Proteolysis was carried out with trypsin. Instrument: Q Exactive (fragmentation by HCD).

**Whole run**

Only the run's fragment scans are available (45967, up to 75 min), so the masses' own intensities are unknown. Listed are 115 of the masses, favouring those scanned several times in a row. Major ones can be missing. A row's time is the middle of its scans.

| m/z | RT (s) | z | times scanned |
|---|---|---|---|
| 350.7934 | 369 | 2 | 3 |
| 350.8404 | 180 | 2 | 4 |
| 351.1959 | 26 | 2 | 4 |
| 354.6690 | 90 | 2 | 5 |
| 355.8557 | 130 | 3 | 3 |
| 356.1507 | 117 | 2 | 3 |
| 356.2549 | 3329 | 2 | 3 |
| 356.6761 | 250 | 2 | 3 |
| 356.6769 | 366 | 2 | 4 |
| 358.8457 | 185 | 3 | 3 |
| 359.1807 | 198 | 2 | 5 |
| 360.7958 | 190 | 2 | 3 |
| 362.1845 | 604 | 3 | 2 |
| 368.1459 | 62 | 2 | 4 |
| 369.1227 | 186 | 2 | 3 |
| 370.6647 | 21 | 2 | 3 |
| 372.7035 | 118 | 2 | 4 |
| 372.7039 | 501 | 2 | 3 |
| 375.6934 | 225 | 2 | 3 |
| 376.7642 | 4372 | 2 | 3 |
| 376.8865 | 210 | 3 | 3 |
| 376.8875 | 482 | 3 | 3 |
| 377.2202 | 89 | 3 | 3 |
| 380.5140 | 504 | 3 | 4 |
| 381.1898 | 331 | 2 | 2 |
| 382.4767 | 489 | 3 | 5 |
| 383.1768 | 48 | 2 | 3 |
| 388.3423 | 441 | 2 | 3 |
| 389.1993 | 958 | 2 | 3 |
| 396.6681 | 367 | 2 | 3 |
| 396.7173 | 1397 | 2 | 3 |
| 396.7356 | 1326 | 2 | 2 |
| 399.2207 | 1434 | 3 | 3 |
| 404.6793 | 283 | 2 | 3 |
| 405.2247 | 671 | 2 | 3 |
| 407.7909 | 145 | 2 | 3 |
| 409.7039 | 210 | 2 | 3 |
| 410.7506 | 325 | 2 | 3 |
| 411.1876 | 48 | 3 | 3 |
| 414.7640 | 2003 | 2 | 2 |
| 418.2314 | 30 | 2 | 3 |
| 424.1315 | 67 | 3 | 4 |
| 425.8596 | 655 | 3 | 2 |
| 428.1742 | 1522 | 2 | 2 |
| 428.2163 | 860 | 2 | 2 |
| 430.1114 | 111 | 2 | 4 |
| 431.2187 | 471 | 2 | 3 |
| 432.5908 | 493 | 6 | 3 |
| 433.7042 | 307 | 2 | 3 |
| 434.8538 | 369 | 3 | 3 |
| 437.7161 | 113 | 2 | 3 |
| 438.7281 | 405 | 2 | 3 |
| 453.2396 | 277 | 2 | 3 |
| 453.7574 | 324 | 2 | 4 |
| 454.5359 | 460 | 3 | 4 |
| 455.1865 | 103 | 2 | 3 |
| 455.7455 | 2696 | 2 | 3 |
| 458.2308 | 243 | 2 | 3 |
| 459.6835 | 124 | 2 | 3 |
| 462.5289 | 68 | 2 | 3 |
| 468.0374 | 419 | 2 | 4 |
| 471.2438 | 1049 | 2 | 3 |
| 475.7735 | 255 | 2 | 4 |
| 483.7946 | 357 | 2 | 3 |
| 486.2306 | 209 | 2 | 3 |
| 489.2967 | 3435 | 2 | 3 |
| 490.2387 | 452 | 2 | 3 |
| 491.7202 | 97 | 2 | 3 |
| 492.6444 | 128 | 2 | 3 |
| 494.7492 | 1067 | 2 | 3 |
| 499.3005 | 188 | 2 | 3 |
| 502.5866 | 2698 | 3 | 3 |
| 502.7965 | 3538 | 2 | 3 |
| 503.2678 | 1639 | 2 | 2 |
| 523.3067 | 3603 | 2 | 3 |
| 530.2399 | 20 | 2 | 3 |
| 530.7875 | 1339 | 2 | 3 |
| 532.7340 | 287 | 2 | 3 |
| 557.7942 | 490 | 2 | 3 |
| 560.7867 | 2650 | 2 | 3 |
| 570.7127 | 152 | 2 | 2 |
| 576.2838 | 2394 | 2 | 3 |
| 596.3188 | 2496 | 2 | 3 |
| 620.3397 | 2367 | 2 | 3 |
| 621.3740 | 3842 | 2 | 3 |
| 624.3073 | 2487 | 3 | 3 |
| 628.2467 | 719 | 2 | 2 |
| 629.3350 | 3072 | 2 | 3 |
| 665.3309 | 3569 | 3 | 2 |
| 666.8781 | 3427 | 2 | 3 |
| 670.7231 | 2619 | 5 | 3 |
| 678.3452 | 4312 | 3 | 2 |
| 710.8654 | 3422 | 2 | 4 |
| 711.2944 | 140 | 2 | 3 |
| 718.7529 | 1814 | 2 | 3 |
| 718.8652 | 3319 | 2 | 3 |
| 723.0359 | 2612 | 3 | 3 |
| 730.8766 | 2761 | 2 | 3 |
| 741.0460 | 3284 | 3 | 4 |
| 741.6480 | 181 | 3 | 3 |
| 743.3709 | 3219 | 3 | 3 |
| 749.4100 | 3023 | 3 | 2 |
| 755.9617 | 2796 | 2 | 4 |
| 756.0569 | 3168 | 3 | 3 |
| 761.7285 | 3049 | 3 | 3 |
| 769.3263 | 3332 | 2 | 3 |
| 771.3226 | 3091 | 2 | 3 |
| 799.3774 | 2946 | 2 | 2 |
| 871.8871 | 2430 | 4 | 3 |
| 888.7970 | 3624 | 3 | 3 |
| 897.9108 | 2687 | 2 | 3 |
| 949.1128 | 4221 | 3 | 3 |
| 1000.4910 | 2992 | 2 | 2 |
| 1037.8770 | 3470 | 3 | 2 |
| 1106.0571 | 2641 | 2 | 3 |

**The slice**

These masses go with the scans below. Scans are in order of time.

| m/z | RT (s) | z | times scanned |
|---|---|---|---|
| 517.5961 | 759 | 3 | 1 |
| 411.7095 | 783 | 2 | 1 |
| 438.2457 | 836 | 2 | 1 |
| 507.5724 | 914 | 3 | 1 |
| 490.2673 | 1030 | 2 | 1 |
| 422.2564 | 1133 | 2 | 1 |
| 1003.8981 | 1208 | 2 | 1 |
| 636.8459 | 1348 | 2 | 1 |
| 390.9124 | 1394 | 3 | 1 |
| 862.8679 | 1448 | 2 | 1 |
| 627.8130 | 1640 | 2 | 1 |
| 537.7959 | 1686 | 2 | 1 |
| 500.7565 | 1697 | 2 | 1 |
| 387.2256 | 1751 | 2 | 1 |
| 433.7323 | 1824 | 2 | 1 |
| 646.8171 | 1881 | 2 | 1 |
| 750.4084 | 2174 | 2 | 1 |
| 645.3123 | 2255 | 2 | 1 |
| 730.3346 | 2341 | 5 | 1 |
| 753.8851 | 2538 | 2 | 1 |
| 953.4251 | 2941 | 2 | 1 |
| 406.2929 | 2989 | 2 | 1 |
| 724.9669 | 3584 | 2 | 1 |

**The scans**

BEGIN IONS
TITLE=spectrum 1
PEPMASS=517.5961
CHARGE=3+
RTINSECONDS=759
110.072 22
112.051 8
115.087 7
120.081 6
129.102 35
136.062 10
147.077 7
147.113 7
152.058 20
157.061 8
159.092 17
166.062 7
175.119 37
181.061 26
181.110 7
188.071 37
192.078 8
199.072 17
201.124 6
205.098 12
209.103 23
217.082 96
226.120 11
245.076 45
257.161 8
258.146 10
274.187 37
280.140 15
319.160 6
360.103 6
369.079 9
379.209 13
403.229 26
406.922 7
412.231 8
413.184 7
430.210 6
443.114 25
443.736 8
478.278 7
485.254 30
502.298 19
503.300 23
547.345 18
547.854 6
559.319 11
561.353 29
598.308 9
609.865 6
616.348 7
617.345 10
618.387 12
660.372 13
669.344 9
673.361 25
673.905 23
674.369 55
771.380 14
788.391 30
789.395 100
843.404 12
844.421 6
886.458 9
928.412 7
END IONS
Annotation:
- 147.113: y1+
- 412.231: y3+
- 598.308: y4+
- 669.344: y5+
- 843.404: y7+
- 209.103: b2+
- 280.140: b3+
- 379.209: b4+
- 478.278: b5+
- 129.102: y1-H2O+
- 257.161: y2-H2O+
- 258.146: y2-NH3+
- 181.110: a2+
- 110.072: immonium H
- 159.092: immonium W
Matches: {"AHAVVTESSAWHQK": "90%"}

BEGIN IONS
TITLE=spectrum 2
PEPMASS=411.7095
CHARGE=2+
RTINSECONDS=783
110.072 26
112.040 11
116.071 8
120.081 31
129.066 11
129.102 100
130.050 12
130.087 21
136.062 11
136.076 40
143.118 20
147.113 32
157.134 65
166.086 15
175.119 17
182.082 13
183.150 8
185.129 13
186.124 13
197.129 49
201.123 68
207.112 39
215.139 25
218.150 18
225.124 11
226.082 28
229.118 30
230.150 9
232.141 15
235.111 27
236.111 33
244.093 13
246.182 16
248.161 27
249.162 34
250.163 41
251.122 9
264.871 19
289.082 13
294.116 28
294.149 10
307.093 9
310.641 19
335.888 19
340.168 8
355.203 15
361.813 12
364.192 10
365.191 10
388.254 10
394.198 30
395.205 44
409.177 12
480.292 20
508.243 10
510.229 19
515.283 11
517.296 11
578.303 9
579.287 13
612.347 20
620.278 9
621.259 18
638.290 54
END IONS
Annotation:
- 175.119: y1+
- 232.141: y2+
- 395.205: y3+
- 510.229: y4+
- 638.290: y5+
- 185.129: b2+
- 620.278: y5-H2O+
- 621.259: y5-NH3+
- 310.641: y5-H2O++
- 157.134: a2+
- 136.076: immonium Y
Matches: {"ALQDYGR": "85%"}

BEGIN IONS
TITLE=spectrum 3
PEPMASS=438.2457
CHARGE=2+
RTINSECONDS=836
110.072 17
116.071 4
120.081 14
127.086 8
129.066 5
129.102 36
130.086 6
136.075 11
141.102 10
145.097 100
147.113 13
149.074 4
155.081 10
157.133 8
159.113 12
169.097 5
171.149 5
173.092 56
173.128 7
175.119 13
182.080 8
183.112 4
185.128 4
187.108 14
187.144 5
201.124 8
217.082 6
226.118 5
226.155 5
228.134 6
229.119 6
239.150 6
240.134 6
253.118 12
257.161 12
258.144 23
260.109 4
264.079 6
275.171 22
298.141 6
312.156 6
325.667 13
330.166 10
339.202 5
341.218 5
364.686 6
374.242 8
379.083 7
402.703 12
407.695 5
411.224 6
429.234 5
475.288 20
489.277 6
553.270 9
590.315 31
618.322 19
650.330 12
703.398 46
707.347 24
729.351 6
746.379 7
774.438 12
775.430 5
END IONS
Annotation:
- 147.113: y1+
- 275.171: y2+
- 374.242: y3+
- 475.288: y4+
- 590.315: y5+
- 703.398: y6+
- 774.438: y7+
- 173.092: b2+
- 129.102: y1-H2O+
- 130.086: y1-NH3+
- 257.161: y2-H2O+
- 258.144: y2-NH3+
- 155.081: b2-H2O+
- 145.097: a2+
- 157.133: int(AL-CO)
- 173.128: int(TV-CO)
- 183.112: int(TV-H2O)
- 185.128: int(AL)
- 201.124: int(TV)
- 217.082: int(DT)
- 228.134: int(VQ)
- 229.119: int(LD)
- 312.156: int(LDT-H2O)
- 330.166: int(LDT)
- 429.234: int(LDTV)
Matches: {"TALDTVQK": "99%"}

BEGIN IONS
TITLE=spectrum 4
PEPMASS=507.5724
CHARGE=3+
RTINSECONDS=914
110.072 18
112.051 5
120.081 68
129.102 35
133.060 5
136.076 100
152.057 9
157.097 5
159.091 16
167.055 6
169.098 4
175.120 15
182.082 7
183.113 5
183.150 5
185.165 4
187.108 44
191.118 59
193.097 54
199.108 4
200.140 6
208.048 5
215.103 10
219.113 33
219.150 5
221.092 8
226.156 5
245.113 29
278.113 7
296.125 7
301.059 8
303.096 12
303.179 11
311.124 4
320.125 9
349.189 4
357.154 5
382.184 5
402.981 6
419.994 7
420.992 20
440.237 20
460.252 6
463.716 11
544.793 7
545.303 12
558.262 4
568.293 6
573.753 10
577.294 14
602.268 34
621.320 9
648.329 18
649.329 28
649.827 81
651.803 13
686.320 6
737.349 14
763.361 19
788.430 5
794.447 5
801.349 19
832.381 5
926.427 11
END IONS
Annotation:
- 175.120: y1+
- 303.179: y2+
- 440.237: y3+
- 577.294: y4+
- 648.329: y5+
- 763.361: y6+
- 382.184: y6++
- 926.427: y7+
- 463.716: y7++
- 573.753: y9++
- 602.268: y10++
- 651.803: y11++
- 219.113: b2+
- 191.118: a2+
- 129.102: int(VG-CO)
- 157.097: int(VG)
- 193.097: int(GY-CO)
- 221.092: int(GY)
- 278.113: int(GGY)
- 110.072: immonium H
- 120.081: immonium F
- 136.076: immonium Y
Matches: {"AFVGGYYDAHHQR": "99%"}

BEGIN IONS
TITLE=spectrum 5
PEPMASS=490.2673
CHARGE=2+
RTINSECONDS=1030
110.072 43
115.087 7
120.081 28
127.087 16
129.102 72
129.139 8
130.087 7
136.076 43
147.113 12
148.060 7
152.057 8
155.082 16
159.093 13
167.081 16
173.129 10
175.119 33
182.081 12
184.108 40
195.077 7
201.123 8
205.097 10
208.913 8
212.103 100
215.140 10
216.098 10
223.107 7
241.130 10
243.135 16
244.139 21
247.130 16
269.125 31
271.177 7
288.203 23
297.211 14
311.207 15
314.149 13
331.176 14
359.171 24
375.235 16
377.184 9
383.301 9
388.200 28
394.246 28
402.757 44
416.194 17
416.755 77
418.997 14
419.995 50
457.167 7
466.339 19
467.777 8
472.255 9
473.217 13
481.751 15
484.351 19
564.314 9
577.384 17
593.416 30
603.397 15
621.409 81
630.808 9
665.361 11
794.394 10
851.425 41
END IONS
Annotation:
- 175.119: y1+
- 288.203: y2+
- 564.314: y4+
- 665.361: y5+
- 851.425: y7+
- 271.177: y2-NH3+
- 481.751: prec-NH3++
- 120.081: immonium F
Matches: {"KGETFELR": "90%"}

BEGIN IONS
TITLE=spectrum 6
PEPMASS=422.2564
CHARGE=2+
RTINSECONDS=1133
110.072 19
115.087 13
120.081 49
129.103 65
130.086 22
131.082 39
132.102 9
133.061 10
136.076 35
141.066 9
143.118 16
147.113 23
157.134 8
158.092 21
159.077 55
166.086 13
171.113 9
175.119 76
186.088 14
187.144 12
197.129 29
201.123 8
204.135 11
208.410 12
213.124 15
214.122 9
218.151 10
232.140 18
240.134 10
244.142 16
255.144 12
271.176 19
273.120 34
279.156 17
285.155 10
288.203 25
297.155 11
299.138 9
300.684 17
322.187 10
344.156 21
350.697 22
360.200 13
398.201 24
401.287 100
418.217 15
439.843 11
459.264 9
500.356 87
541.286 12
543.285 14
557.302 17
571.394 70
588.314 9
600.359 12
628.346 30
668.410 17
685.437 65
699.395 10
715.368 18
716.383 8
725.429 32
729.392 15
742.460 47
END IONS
Annotation:
- 175.119: y1+
- 288.203: y2+
- 401.287: y3+
- 500.356: y4+
- 571.394: y5+
- 685.437: y6+
- 742.460: y7+
- 159.077: b2+
- 273.120: b3+
- 344.156: b4+
- 158.092: y1-NH3+
- 271.176: y2-NH3+
- 668.410: y6-NH3+
- 725.429: y7-NH3+
- 141.066: b2-H2O+
- 131.082: a2+
- 143.118: int(AV-CO)
- 171.113: int(AV)
- 186.088: int(NA)
- 285.155: int(NAV)
Matches: {"TGNAVILR": "99%"}

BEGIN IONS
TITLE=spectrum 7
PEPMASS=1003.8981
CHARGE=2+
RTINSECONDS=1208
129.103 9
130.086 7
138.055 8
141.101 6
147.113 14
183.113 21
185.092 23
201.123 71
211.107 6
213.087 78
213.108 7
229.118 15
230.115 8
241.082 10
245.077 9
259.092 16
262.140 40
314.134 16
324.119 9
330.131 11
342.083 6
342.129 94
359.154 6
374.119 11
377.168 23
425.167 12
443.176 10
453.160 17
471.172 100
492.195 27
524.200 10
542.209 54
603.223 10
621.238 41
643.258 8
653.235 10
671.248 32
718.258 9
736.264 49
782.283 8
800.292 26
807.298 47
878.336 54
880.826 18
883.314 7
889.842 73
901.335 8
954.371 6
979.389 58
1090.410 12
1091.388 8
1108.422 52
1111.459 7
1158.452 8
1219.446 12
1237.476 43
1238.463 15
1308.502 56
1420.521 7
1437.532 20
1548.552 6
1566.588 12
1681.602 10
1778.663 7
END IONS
Annotation:
- 147.113: y1+
- 262.140: y2+
- 377.168: y3+
- 492.195: y4+
- 621.238: y5+
- 736.264: y6+
- 807.298: y7+
- 878.336: y8+
- 979.389: y9+
- 1108.422: y10+
- 1237.476: y11+
- 1308.502: y12+
- 1437.532: y13+
- 1566.588: y14+
- 1681.602: y15+
- 1778.663: y16+
- 889.842: y16++
- 229.118: b2+
- 129.103: y1-H2O+
- 130.086: y1-NH3+
- 359.154: y3-H2O+
- 603.223: y5-H2O+
- 718.258: y6-H2O+
- 1090.410: y10-H2O+
- 1091.388: y10-NH3+
- 1219.446: y11-H2O+
- 1420.521: y13-NH3+
- 1548.552: y14-H2O+
- 880.826: y16-H2O++
- 211.107: b2-H2O+
- 1111.459: b10-H2O+
- 201.123: a2+
- 185.092: int(PD-CO)
- 213.087: int(PD)
- 241.082: int(EE-H2O)
- 245.077: int(DE)
- 259.092: int(EE)
- 324.119: int(PDE-H2O)
- 330.131: int(EEA)
- 342.129: int(PDE)
- 374.119: int(DEE)
- 471.172: int(PDEE)
- 542.209: int(PDEEA)
- 671.248: int(PDEEAE)
Matches: {"EVPDEEAEETAADEDDDK": "99%"}

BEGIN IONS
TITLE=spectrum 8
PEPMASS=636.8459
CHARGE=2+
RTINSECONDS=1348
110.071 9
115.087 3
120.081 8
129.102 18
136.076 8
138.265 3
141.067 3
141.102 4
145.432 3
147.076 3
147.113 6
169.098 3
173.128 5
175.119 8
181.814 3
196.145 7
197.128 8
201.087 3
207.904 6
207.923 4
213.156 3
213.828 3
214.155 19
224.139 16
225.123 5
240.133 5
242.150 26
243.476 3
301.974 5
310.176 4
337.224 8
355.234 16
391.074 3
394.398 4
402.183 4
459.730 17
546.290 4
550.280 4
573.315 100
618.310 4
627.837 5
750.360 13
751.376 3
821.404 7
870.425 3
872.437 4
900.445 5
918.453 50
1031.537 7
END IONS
Annotation:
- 147.113: y1+
- 550.280: y5+
- 750.360: y7+
- 821.404: y8+
- 918.453: y9+
- 459.730: y9++
- 1031.537: y10+
- 242.150: b2+
- 355.234: b3+
- 129.102: y1-H2O+
- 900.445: y9-H2O+
- 224.139: b2-H2O+
- 225.123: b2-NH3+
- 337.224: b3-H2O+
- 214.155: a2+
- 627.837: prec-H2O++
- 141.102: int(PA-CO)
- 169.098: int(PA)
- 201.087: int(AE)
- 240.133: int(PAA)
Matches: {"QLLPAAETQSSK": "95%"}

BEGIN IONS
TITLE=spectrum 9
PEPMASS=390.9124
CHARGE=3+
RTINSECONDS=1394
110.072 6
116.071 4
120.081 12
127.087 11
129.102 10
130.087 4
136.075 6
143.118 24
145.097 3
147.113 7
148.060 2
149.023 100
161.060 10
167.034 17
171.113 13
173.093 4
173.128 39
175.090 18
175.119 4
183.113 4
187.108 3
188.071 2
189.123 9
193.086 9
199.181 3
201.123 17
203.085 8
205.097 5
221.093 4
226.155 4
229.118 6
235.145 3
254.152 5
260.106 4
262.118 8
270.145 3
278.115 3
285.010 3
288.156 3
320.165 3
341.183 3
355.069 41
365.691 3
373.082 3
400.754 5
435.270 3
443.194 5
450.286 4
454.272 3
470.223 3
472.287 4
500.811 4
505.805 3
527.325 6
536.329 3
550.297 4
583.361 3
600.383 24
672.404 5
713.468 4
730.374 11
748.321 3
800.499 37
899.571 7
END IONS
Annotation:
- 175.119: y1+
- 600.383: y5+
- 713.468: y6+
- 800.499: y7+
- 400.754: y7++
- 899.571: b8+
- 450.286: b8++
- 583.361: y5-NH3+
Matches: {"KEISLVKTPR": "40%"}

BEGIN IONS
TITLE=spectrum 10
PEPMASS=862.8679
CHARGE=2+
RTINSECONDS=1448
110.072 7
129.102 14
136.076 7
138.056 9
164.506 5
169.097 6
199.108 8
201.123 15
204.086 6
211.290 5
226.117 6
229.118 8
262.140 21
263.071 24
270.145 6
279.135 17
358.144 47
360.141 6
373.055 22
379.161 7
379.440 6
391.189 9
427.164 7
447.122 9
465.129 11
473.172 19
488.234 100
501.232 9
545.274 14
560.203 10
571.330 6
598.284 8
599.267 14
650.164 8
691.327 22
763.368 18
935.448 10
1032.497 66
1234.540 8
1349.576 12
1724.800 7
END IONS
Annotation:
- 262.140: y2+
- 391.189: y3+
- 488.234: y4+
- 763.368: y6+
- 935.448: y8+
- 1032.497: y9+
- 1234.540: y11+
- 1349.576: y12+
- 229.118: b2+
- 129.102: y1-H2O+
- 598.284: y5-H2O+
- 599.267: y5-NH3+
- 358.144: b3-H2O+
- 473.172: b4-H2O+
- 560.203: b5-H2O+
- 201.123: a2+
- 169.097: int(PA)
- 226.117: int(QP)
- 263.071: int(M[+15.9949]D)
- 270.145: int(PAT)
- 465.129: int(M[+15.9949]DSD)
- 545.274: int(PATFQ)
Matches: {"EVM[+15.9949]DSDPATFQPEDK": "99%"}

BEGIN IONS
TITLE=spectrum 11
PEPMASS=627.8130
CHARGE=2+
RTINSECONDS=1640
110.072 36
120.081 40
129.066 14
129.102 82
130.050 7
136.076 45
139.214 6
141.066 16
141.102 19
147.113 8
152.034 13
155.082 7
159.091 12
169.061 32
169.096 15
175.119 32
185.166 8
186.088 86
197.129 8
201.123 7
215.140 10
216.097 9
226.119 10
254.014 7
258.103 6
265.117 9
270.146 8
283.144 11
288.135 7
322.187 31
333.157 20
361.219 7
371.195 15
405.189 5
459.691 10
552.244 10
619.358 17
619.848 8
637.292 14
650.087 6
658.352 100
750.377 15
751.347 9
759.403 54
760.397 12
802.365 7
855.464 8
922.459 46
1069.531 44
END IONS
Annotation:
- 175.119: y1+
- 361.219: y3+
- 658.352: y6+
- 759.403: y7+
- 922.459: y8+
- 1069.531: y9+
- 186.088: b2+
- 333.157: b3+
- 371.195: y7-H2O++
- 169.061: b2-NH3+
- 141.102: int(PA-CO)
- 169.096: int(PA)
- 265.117: int(YT)
- 270.146: int(TPA)
- 120.081: immonium F
- 136.076: immonium Y
Matches: {"GQFYTPAEVSR": "99%"}

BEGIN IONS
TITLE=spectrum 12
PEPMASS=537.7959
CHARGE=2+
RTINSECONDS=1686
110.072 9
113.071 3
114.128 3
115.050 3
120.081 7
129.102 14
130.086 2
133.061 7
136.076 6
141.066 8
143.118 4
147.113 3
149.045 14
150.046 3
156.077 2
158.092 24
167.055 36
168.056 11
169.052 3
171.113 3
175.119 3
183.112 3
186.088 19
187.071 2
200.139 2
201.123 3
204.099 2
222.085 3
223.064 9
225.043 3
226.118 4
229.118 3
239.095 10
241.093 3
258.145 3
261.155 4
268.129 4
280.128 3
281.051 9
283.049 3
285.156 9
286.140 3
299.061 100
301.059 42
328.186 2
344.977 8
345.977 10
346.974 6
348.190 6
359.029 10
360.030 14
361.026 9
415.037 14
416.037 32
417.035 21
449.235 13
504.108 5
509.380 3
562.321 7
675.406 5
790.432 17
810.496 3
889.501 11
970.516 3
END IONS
Annotation:
- 147.113: y1+
- 261.155: y2+
- 348.190: y3+
- 449.235: y4+
- 562.321: y5+
- 675.406: y6+
- 790.432: y7+
- 889.501: y8+
- 186.088: b2+
- 285.156: b3+
- 129.102: y1-H2O+
- 130.086: y1-NH3+
- 268.129: b3-NH3+
- 158.092: a2+
- 286.140: int(AVD)
- 328.186: int(VDL)
Matches: {"NAVDLITSNK": "99%"}

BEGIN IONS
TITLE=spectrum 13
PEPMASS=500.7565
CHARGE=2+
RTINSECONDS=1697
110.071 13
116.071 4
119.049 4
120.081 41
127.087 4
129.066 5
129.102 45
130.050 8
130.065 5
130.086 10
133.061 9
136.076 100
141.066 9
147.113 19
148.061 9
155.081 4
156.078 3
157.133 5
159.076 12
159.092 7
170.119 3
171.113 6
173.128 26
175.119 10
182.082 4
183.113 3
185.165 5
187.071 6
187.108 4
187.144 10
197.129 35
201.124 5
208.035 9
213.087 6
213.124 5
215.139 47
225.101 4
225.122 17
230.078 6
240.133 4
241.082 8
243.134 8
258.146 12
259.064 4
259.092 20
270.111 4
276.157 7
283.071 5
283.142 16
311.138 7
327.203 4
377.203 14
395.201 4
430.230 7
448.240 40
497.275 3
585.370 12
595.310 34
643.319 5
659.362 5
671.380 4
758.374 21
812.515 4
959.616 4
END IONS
Annotation:
- 147.113: y1+
- 276.157: y2+
- 377.203: y3+
- 448.240: y4+
- 595.310: y5+
- 758.374: y6+
- 243.134: b2+
- 129.102: y1-H2O+
- 130.086: y1-NH3+
- 258.146: y2-H2O+
- 430.230: y4-H2O+
- 225.122: b2-H2O+
- 215.139: a2+
- 283.142: int(YF-CO)
- 311.138: int(YF)
- 120.081: immonium F
- 136.076: immonium Y
Matches: {"ELYFATEK": "99%"}

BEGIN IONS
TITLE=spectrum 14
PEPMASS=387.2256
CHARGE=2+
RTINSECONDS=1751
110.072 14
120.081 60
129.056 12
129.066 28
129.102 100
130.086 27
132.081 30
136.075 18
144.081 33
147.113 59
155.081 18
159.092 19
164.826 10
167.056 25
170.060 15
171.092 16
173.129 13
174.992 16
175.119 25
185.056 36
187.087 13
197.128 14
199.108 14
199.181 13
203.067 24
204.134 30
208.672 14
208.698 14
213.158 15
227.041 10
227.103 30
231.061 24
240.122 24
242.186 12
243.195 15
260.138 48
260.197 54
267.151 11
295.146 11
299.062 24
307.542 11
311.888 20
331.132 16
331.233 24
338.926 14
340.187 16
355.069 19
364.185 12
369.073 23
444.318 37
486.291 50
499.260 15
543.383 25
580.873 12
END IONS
Annotation:
- 147.113: y1+
- 260.197: y2+
- 331.233: y3+
- 444.318: y4+
- 543.383: y5+
- 231.061: b2+
- 129.102: y1-H2O+
- 130.086: y1-NH3+
- 242.186: y2-H2O+
- 203.067: a2+
Matches: {"DDVLAIK": "98%"}

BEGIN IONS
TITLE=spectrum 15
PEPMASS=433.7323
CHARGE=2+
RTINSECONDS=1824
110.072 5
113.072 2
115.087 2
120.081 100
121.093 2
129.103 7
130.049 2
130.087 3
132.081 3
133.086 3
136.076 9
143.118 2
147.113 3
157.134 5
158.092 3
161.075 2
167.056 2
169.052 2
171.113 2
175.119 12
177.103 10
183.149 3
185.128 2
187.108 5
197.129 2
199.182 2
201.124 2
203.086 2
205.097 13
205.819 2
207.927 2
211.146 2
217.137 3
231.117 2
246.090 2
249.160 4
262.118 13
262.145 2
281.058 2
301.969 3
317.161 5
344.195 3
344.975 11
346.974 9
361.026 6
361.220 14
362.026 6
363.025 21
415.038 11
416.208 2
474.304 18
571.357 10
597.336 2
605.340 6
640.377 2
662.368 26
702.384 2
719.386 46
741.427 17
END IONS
Annotation:
- 175.119: y1+
- 361.220: y3+
- 474.304: y4+
- 605.340: y5+
- 662.368: y6+
- 719.386: y7+
- 205.097: b2+
- 262.118: b3+
- 158.092: y1-NH3+
- 344.195: y3-NH3+
- 177.103: a2+
- 187.108: int(SV)
- 201.124: int(IS)
- 246.090: int(GGM)
- 120.081: immonium F
Matches: {"FGGMISVR": "99%"}

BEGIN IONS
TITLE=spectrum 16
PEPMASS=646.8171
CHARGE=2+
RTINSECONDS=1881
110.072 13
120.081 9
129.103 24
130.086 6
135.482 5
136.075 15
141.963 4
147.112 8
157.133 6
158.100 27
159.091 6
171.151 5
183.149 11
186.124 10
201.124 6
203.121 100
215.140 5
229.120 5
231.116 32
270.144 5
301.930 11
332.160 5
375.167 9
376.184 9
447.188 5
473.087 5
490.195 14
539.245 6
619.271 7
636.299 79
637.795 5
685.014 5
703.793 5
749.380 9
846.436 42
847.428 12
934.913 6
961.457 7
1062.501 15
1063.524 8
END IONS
Annotation:
- 147.112: y1+
- 376.184: y3+
- 539.245: y4+
- 636.299: y5+
- 749.380: y6+
- 846.436: y7+
- 961.457: y8+
- 1062.501: y9+
- 231.116: b2+
- 332.160: b3+
- 447.188: b4+
- 129.103: y1-H2O+
- 130.086: y1-NH3+
- 619.271: y5-NH3+
- 203.121: a2+
- 201.124: int(VT)
- 375.167: int(PYN)
- 490.195: int(PYND)
- 136.075: immonium Y
Matches: {"MVTDPLPYNDK": "99%"}

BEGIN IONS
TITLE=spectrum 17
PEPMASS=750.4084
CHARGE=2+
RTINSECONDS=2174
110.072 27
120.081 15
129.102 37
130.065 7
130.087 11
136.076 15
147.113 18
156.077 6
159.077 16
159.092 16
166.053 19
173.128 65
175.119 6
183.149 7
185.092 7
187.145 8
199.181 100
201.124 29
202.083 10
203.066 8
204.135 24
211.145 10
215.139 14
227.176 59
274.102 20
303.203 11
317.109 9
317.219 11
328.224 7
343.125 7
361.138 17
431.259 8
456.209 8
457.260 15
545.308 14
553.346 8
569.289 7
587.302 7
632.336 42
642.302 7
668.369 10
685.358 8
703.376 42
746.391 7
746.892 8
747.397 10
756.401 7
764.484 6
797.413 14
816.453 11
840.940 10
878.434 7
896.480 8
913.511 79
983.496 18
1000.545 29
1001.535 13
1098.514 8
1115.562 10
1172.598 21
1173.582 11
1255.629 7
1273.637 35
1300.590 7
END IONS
Annotation:
- 147.113: y1+
- 204.135: y2+
- 317.219: y3+
- 431.259: y4+
- 545.308: y5+
- 632.336: y6+
- 703.376: y7+
- 816.453: y8+
- 913.511: y9+
- 457.260: y9++
- 1000.545: y10+
- 1115.562: y11+
- 1172.598: y12+
- 1273.637: y13+
- 227.176: b2+
- 328.224: b3+
- 587.302: b6+
- 129.102: y1-H2O+
- 130.087: y1-NH3+
- 685.358: y7-H2O+
- 896.480: y9-NH3+
- 1255.629: y13-H2O+
- 569.289: b6-H2O+
- 199.181: a2+
- 159.077: int(TG)
- 183.149: int(PL-CO)
- 185.092: int(SP)
- 187.145: int(LT-CO)
- 202.083: int(SN)
- 203.066: int(DS)
- 211.145: int(PL)
- 215.139: int(LT)
- 274.102: int(TGD)
- 361.138: int(TGDS)
Matches: {"LLTGDSPLASNNLGK": "99%"}

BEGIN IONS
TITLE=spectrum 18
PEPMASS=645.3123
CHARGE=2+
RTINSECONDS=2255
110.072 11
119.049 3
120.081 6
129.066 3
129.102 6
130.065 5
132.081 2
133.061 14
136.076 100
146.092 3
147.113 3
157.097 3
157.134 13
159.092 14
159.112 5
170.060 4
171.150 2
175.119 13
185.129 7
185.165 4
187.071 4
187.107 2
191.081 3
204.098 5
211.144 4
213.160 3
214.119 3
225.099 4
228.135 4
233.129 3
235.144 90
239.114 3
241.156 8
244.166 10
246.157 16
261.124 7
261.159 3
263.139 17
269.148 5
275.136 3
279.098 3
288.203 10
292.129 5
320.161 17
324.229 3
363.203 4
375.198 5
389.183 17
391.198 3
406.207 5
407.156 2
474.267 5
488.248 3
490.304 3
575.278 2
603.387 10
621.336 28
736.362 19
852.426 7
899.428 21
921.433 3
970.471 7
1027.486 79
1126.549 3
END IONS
Annotation:
- 175.119: y1+
- 246.157: y2+
- 375.198: y3+
- 474.267: y4+
- 621.336: y5+
- 736.362: y6+
- 899.428: y7+
- 970.471: y8+
- 1027.486: y9+
- 1126.549: y10+
- 263.139: b2+
- 320.161: b3+
- 391.198: b4+
- 235.144: a2+
- 363.203: a4+
- 129.066: int(GA)
- 129.102: int(VG-CO)
- 157.097: int(VG)
- 228.135: int(VGA)
- 279.098: int(YD)
- 292.129: int(GAY)
- 407.156: int(GAYD)
- 120.081: immonium F
- 136.076: immonium Y
Matches: {"YVGAYDFVEAR": "99%"}

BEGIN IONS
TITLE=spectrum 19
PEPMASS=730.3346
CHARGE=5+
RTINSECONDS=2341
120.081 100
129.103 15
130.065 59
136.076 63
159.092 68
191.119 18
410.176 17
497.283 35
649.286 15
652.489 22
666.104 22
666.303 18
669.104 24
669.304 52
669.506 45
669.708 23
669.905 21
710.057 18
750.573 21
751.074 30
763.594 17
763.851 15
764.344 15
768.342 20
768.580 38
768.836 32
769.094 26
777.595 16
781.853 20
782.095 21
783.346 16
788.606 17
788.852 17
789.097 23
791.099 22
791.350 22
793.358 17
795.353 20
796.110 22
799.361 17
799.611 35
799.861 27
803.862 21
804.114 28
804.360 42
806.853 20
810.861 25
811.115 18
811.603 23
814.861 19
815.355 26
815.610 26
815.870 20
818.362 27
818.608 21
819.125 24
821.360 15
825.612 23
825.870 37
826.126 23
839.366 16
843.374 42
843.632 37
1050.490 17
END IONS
Annotation: nothing assigned
Matches: not identified

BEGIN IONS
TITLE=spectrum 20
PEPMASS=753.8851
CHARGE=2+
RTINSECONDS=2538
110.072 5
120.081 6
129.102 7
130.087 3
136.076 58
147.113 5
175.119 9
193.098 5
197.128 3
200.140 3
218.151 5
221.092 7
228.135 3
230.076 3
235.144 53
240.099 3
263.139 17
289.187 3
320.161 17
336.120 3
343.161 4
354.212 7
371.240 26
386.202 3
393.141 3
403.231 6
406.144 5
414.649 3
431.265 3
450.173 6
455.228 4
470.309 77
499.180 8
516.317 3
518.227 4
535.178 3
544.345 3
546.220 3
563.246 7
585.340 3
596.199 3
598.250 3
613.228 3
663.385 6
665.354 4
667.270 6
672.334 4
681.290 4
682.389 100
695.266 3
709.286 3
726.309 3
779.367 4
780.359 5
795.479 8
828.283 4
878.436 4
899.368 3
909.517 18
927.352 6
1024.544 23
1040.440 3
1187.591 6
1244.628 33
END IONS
Annotation:
- 175.119: y1+
- 371.240: y3+
- 470.309: y4+
- 585.340: y5+
- 682.389: y6+
- 795.479: y7+
- 909.517: y8+
- 1024.544: y9+
- 1244.628: y11+
- 263.139: b2+
- 320.161: b3+
- 598.250: b5+
- 354.212: y3-NH3+
- 695.266: b6-NH3+
- 235.144: a2+
- 193.098: int(YG-CO)
- 197.128: int(VP)
- 200.140: int(NI-CO)
- 221.092: int(YG)
- 228.135: int(NI)
- 230.076: int(DN)
- 336.120: int(GYD)
- 343.161: int(DNI)
- 393.141: int(YDN)
- 499.180: int(YGYD)
- 136.076: immonium Y
Matches: {"VYGYDNIPDVPVR": "99%"}

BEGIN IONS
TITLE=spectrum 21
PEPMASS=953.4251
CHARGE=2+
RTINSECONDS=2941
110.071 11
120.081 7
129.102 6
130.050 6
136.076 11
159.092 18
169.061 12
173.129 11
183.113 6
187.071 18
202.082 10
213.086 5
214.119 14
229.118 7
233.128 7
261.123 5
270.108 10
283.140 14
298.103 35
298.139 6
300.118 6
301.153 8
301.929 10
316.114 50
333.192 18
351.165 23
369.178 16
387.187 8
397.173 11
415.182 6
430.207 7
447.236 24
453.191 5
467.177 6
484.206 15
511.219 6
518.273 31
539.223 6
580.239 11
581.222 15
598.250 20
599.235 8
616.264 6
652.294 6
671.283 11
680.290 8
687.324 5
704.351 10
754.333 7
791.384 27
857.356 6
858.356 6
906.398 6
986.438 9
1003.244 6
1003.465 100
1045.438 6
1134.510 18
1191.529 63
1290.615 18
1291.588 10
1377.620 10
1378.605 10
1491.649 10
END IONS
Annotation:
- 333.192: y2+
- 447.236: y3+
- 518.273: y4+
- 704.351: y5+
- 791.384: y6+
- 906.398: y7+
- 1003.465: y8+
- 1134.510: y9+
- 1191.529: y10+
- 1377.620: y12+
- 1491.649: y13+
- 187.071: b2+
- 316.114: b3+
- 415.182: b4+
- 616.264: b6+
- 129.102: y1-H2O+
- 430.207: y3-NH3+
- 687.324: y5-NH3+
- 986.438: y8-NH3+
- 169.061: b2-H2O+
- 298.103: b3-H2O+
- 397.173: b4-H2O+
- 511.219: b5-H2O+
- 598.250: b6-H2O+
- 599.235: b6-NH3+
- 754.333: b8-H2O+
- 387.187: a4+
- 202.082: int(NS)
- 213.086: int(PD)
- 214.119: int(VN)
- 229.118: int(EV)
- 283.140: int(VNS-H2O)
- 300.118: int(PDS)
- 301.153: int(VNS)
- 671.283: int(PDSWAN)
- 159.092: immonium W
Matches: {"EGEVNSVGMPDSWANWK": "99%"}

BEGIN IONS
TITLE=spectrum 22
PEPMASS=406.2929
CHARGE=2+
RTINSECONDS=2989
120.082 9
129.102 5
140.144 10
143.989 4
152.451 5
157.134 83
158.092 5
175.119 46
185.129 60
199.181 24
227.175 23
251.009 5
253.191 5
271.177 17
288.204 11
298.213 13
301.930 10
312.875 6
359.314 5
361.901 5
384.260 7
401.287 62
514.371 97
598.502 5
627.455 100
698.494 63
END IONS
Annotation:
- 175.119: y1+
- 288.204: y2+
- 401.287: y3+
- 514.371: y4+
- 627.455: y5+
- 698.494: y6+
- 185.129: b2+
- 298.213: b3+
- 158.092: y1-NH3+
- 271.177: y2-NH3+
- 384.260: y3-NH3+
- 157.134: a2+
- 199.181: int(IL-CO)
- 227.175: int(IL)
Matches: {"LAILILR": "85%"}

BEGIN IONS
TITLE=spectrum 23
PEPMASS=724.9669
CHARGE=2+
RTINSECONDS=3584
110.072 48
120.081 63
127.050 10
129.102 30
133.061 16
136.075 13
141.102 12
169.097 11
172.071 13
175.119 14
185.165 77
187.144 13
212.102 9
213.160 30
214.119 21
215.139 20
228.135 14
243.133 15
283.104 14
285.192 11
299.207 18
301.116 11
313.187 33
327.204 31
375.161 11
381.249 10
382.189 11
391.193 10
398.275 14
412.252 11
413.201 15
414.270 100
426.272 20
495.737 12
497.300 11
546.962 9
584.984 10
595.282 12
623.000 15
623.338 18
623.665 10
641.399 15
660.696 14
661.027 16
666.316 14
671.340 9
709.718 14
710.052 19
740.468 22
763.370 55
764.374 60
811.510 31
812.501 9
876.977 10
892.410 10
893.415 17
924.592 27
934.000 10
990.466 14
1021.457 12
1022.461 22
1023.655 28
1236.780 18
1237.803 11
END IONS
Annotation:
- 414.270: y4+
- 641.399: y6+
- 740.468: y7+
- 811.510: y8+
- 924.592: y9+
- 1023.655: y10+
- 1236.780: y13+
- 213.160: b2+
- 327.204: b4+
- 426.272: b5+
- 129.102: y1-H2O+
- 299.207: y3-H2O+
- 185.165: a2+
- 398.275: a5+
- 214.119: int(GGV)
- 228.135: int(IGG)
- 313.187: int(GGVV)
- 381.249: int(IPGI)
Matches: {"VIGGVVLAVNIPGIK": "90%", "VIGGVVLAVNIPGLK": "10%"}

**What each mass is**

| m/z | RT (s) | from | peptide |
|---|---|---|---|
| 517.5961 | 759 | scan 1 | AHAVVTESSAWHQK |
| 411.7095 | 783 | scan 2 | ALQDYGR |
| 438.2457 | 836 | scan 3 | TALDTVQK |
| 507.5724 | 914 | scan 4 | AFVGGYYDAHHQR |
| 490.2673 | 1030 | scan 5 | KGETFELR |
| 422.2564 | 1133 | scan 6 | TGNAVILR |
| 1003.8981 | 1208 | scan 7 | EVPDEEAEETAADEDDDK |
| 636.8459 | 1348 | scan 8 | QLLPAAETQSSK |
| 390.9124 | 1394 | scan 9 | KEISLVKTPR (only a guess) |
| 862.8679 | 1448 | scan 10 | EVM[+15.9949]DSDPATFQPEDK |
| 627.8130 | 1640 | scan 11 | GQFYTPAEVSR |
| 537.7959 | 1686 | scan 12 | NAVDLITSNK |
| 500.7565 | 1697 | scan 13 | ELYFATEK |
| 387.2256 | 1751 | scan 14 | DDVLAIK |
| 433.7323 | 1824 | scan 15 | FGGMISVR |
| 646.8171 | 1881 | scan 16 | MVTDPLPYNDK |
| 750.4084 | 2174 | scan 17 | LLTGDSPLASNNLGK |
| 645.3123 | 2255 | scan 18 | YVGAYDFVEAR |
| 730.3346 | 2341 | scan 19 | unknown |
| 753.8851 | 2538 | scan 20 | VYGYDNIPDVPVR |
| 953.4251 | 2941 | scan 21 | EGEVNSVGMPDSWANWK |
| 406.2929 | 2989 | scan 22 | LAILILR |
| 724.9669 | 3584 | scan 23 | VIGGVVLAVNIPGIK |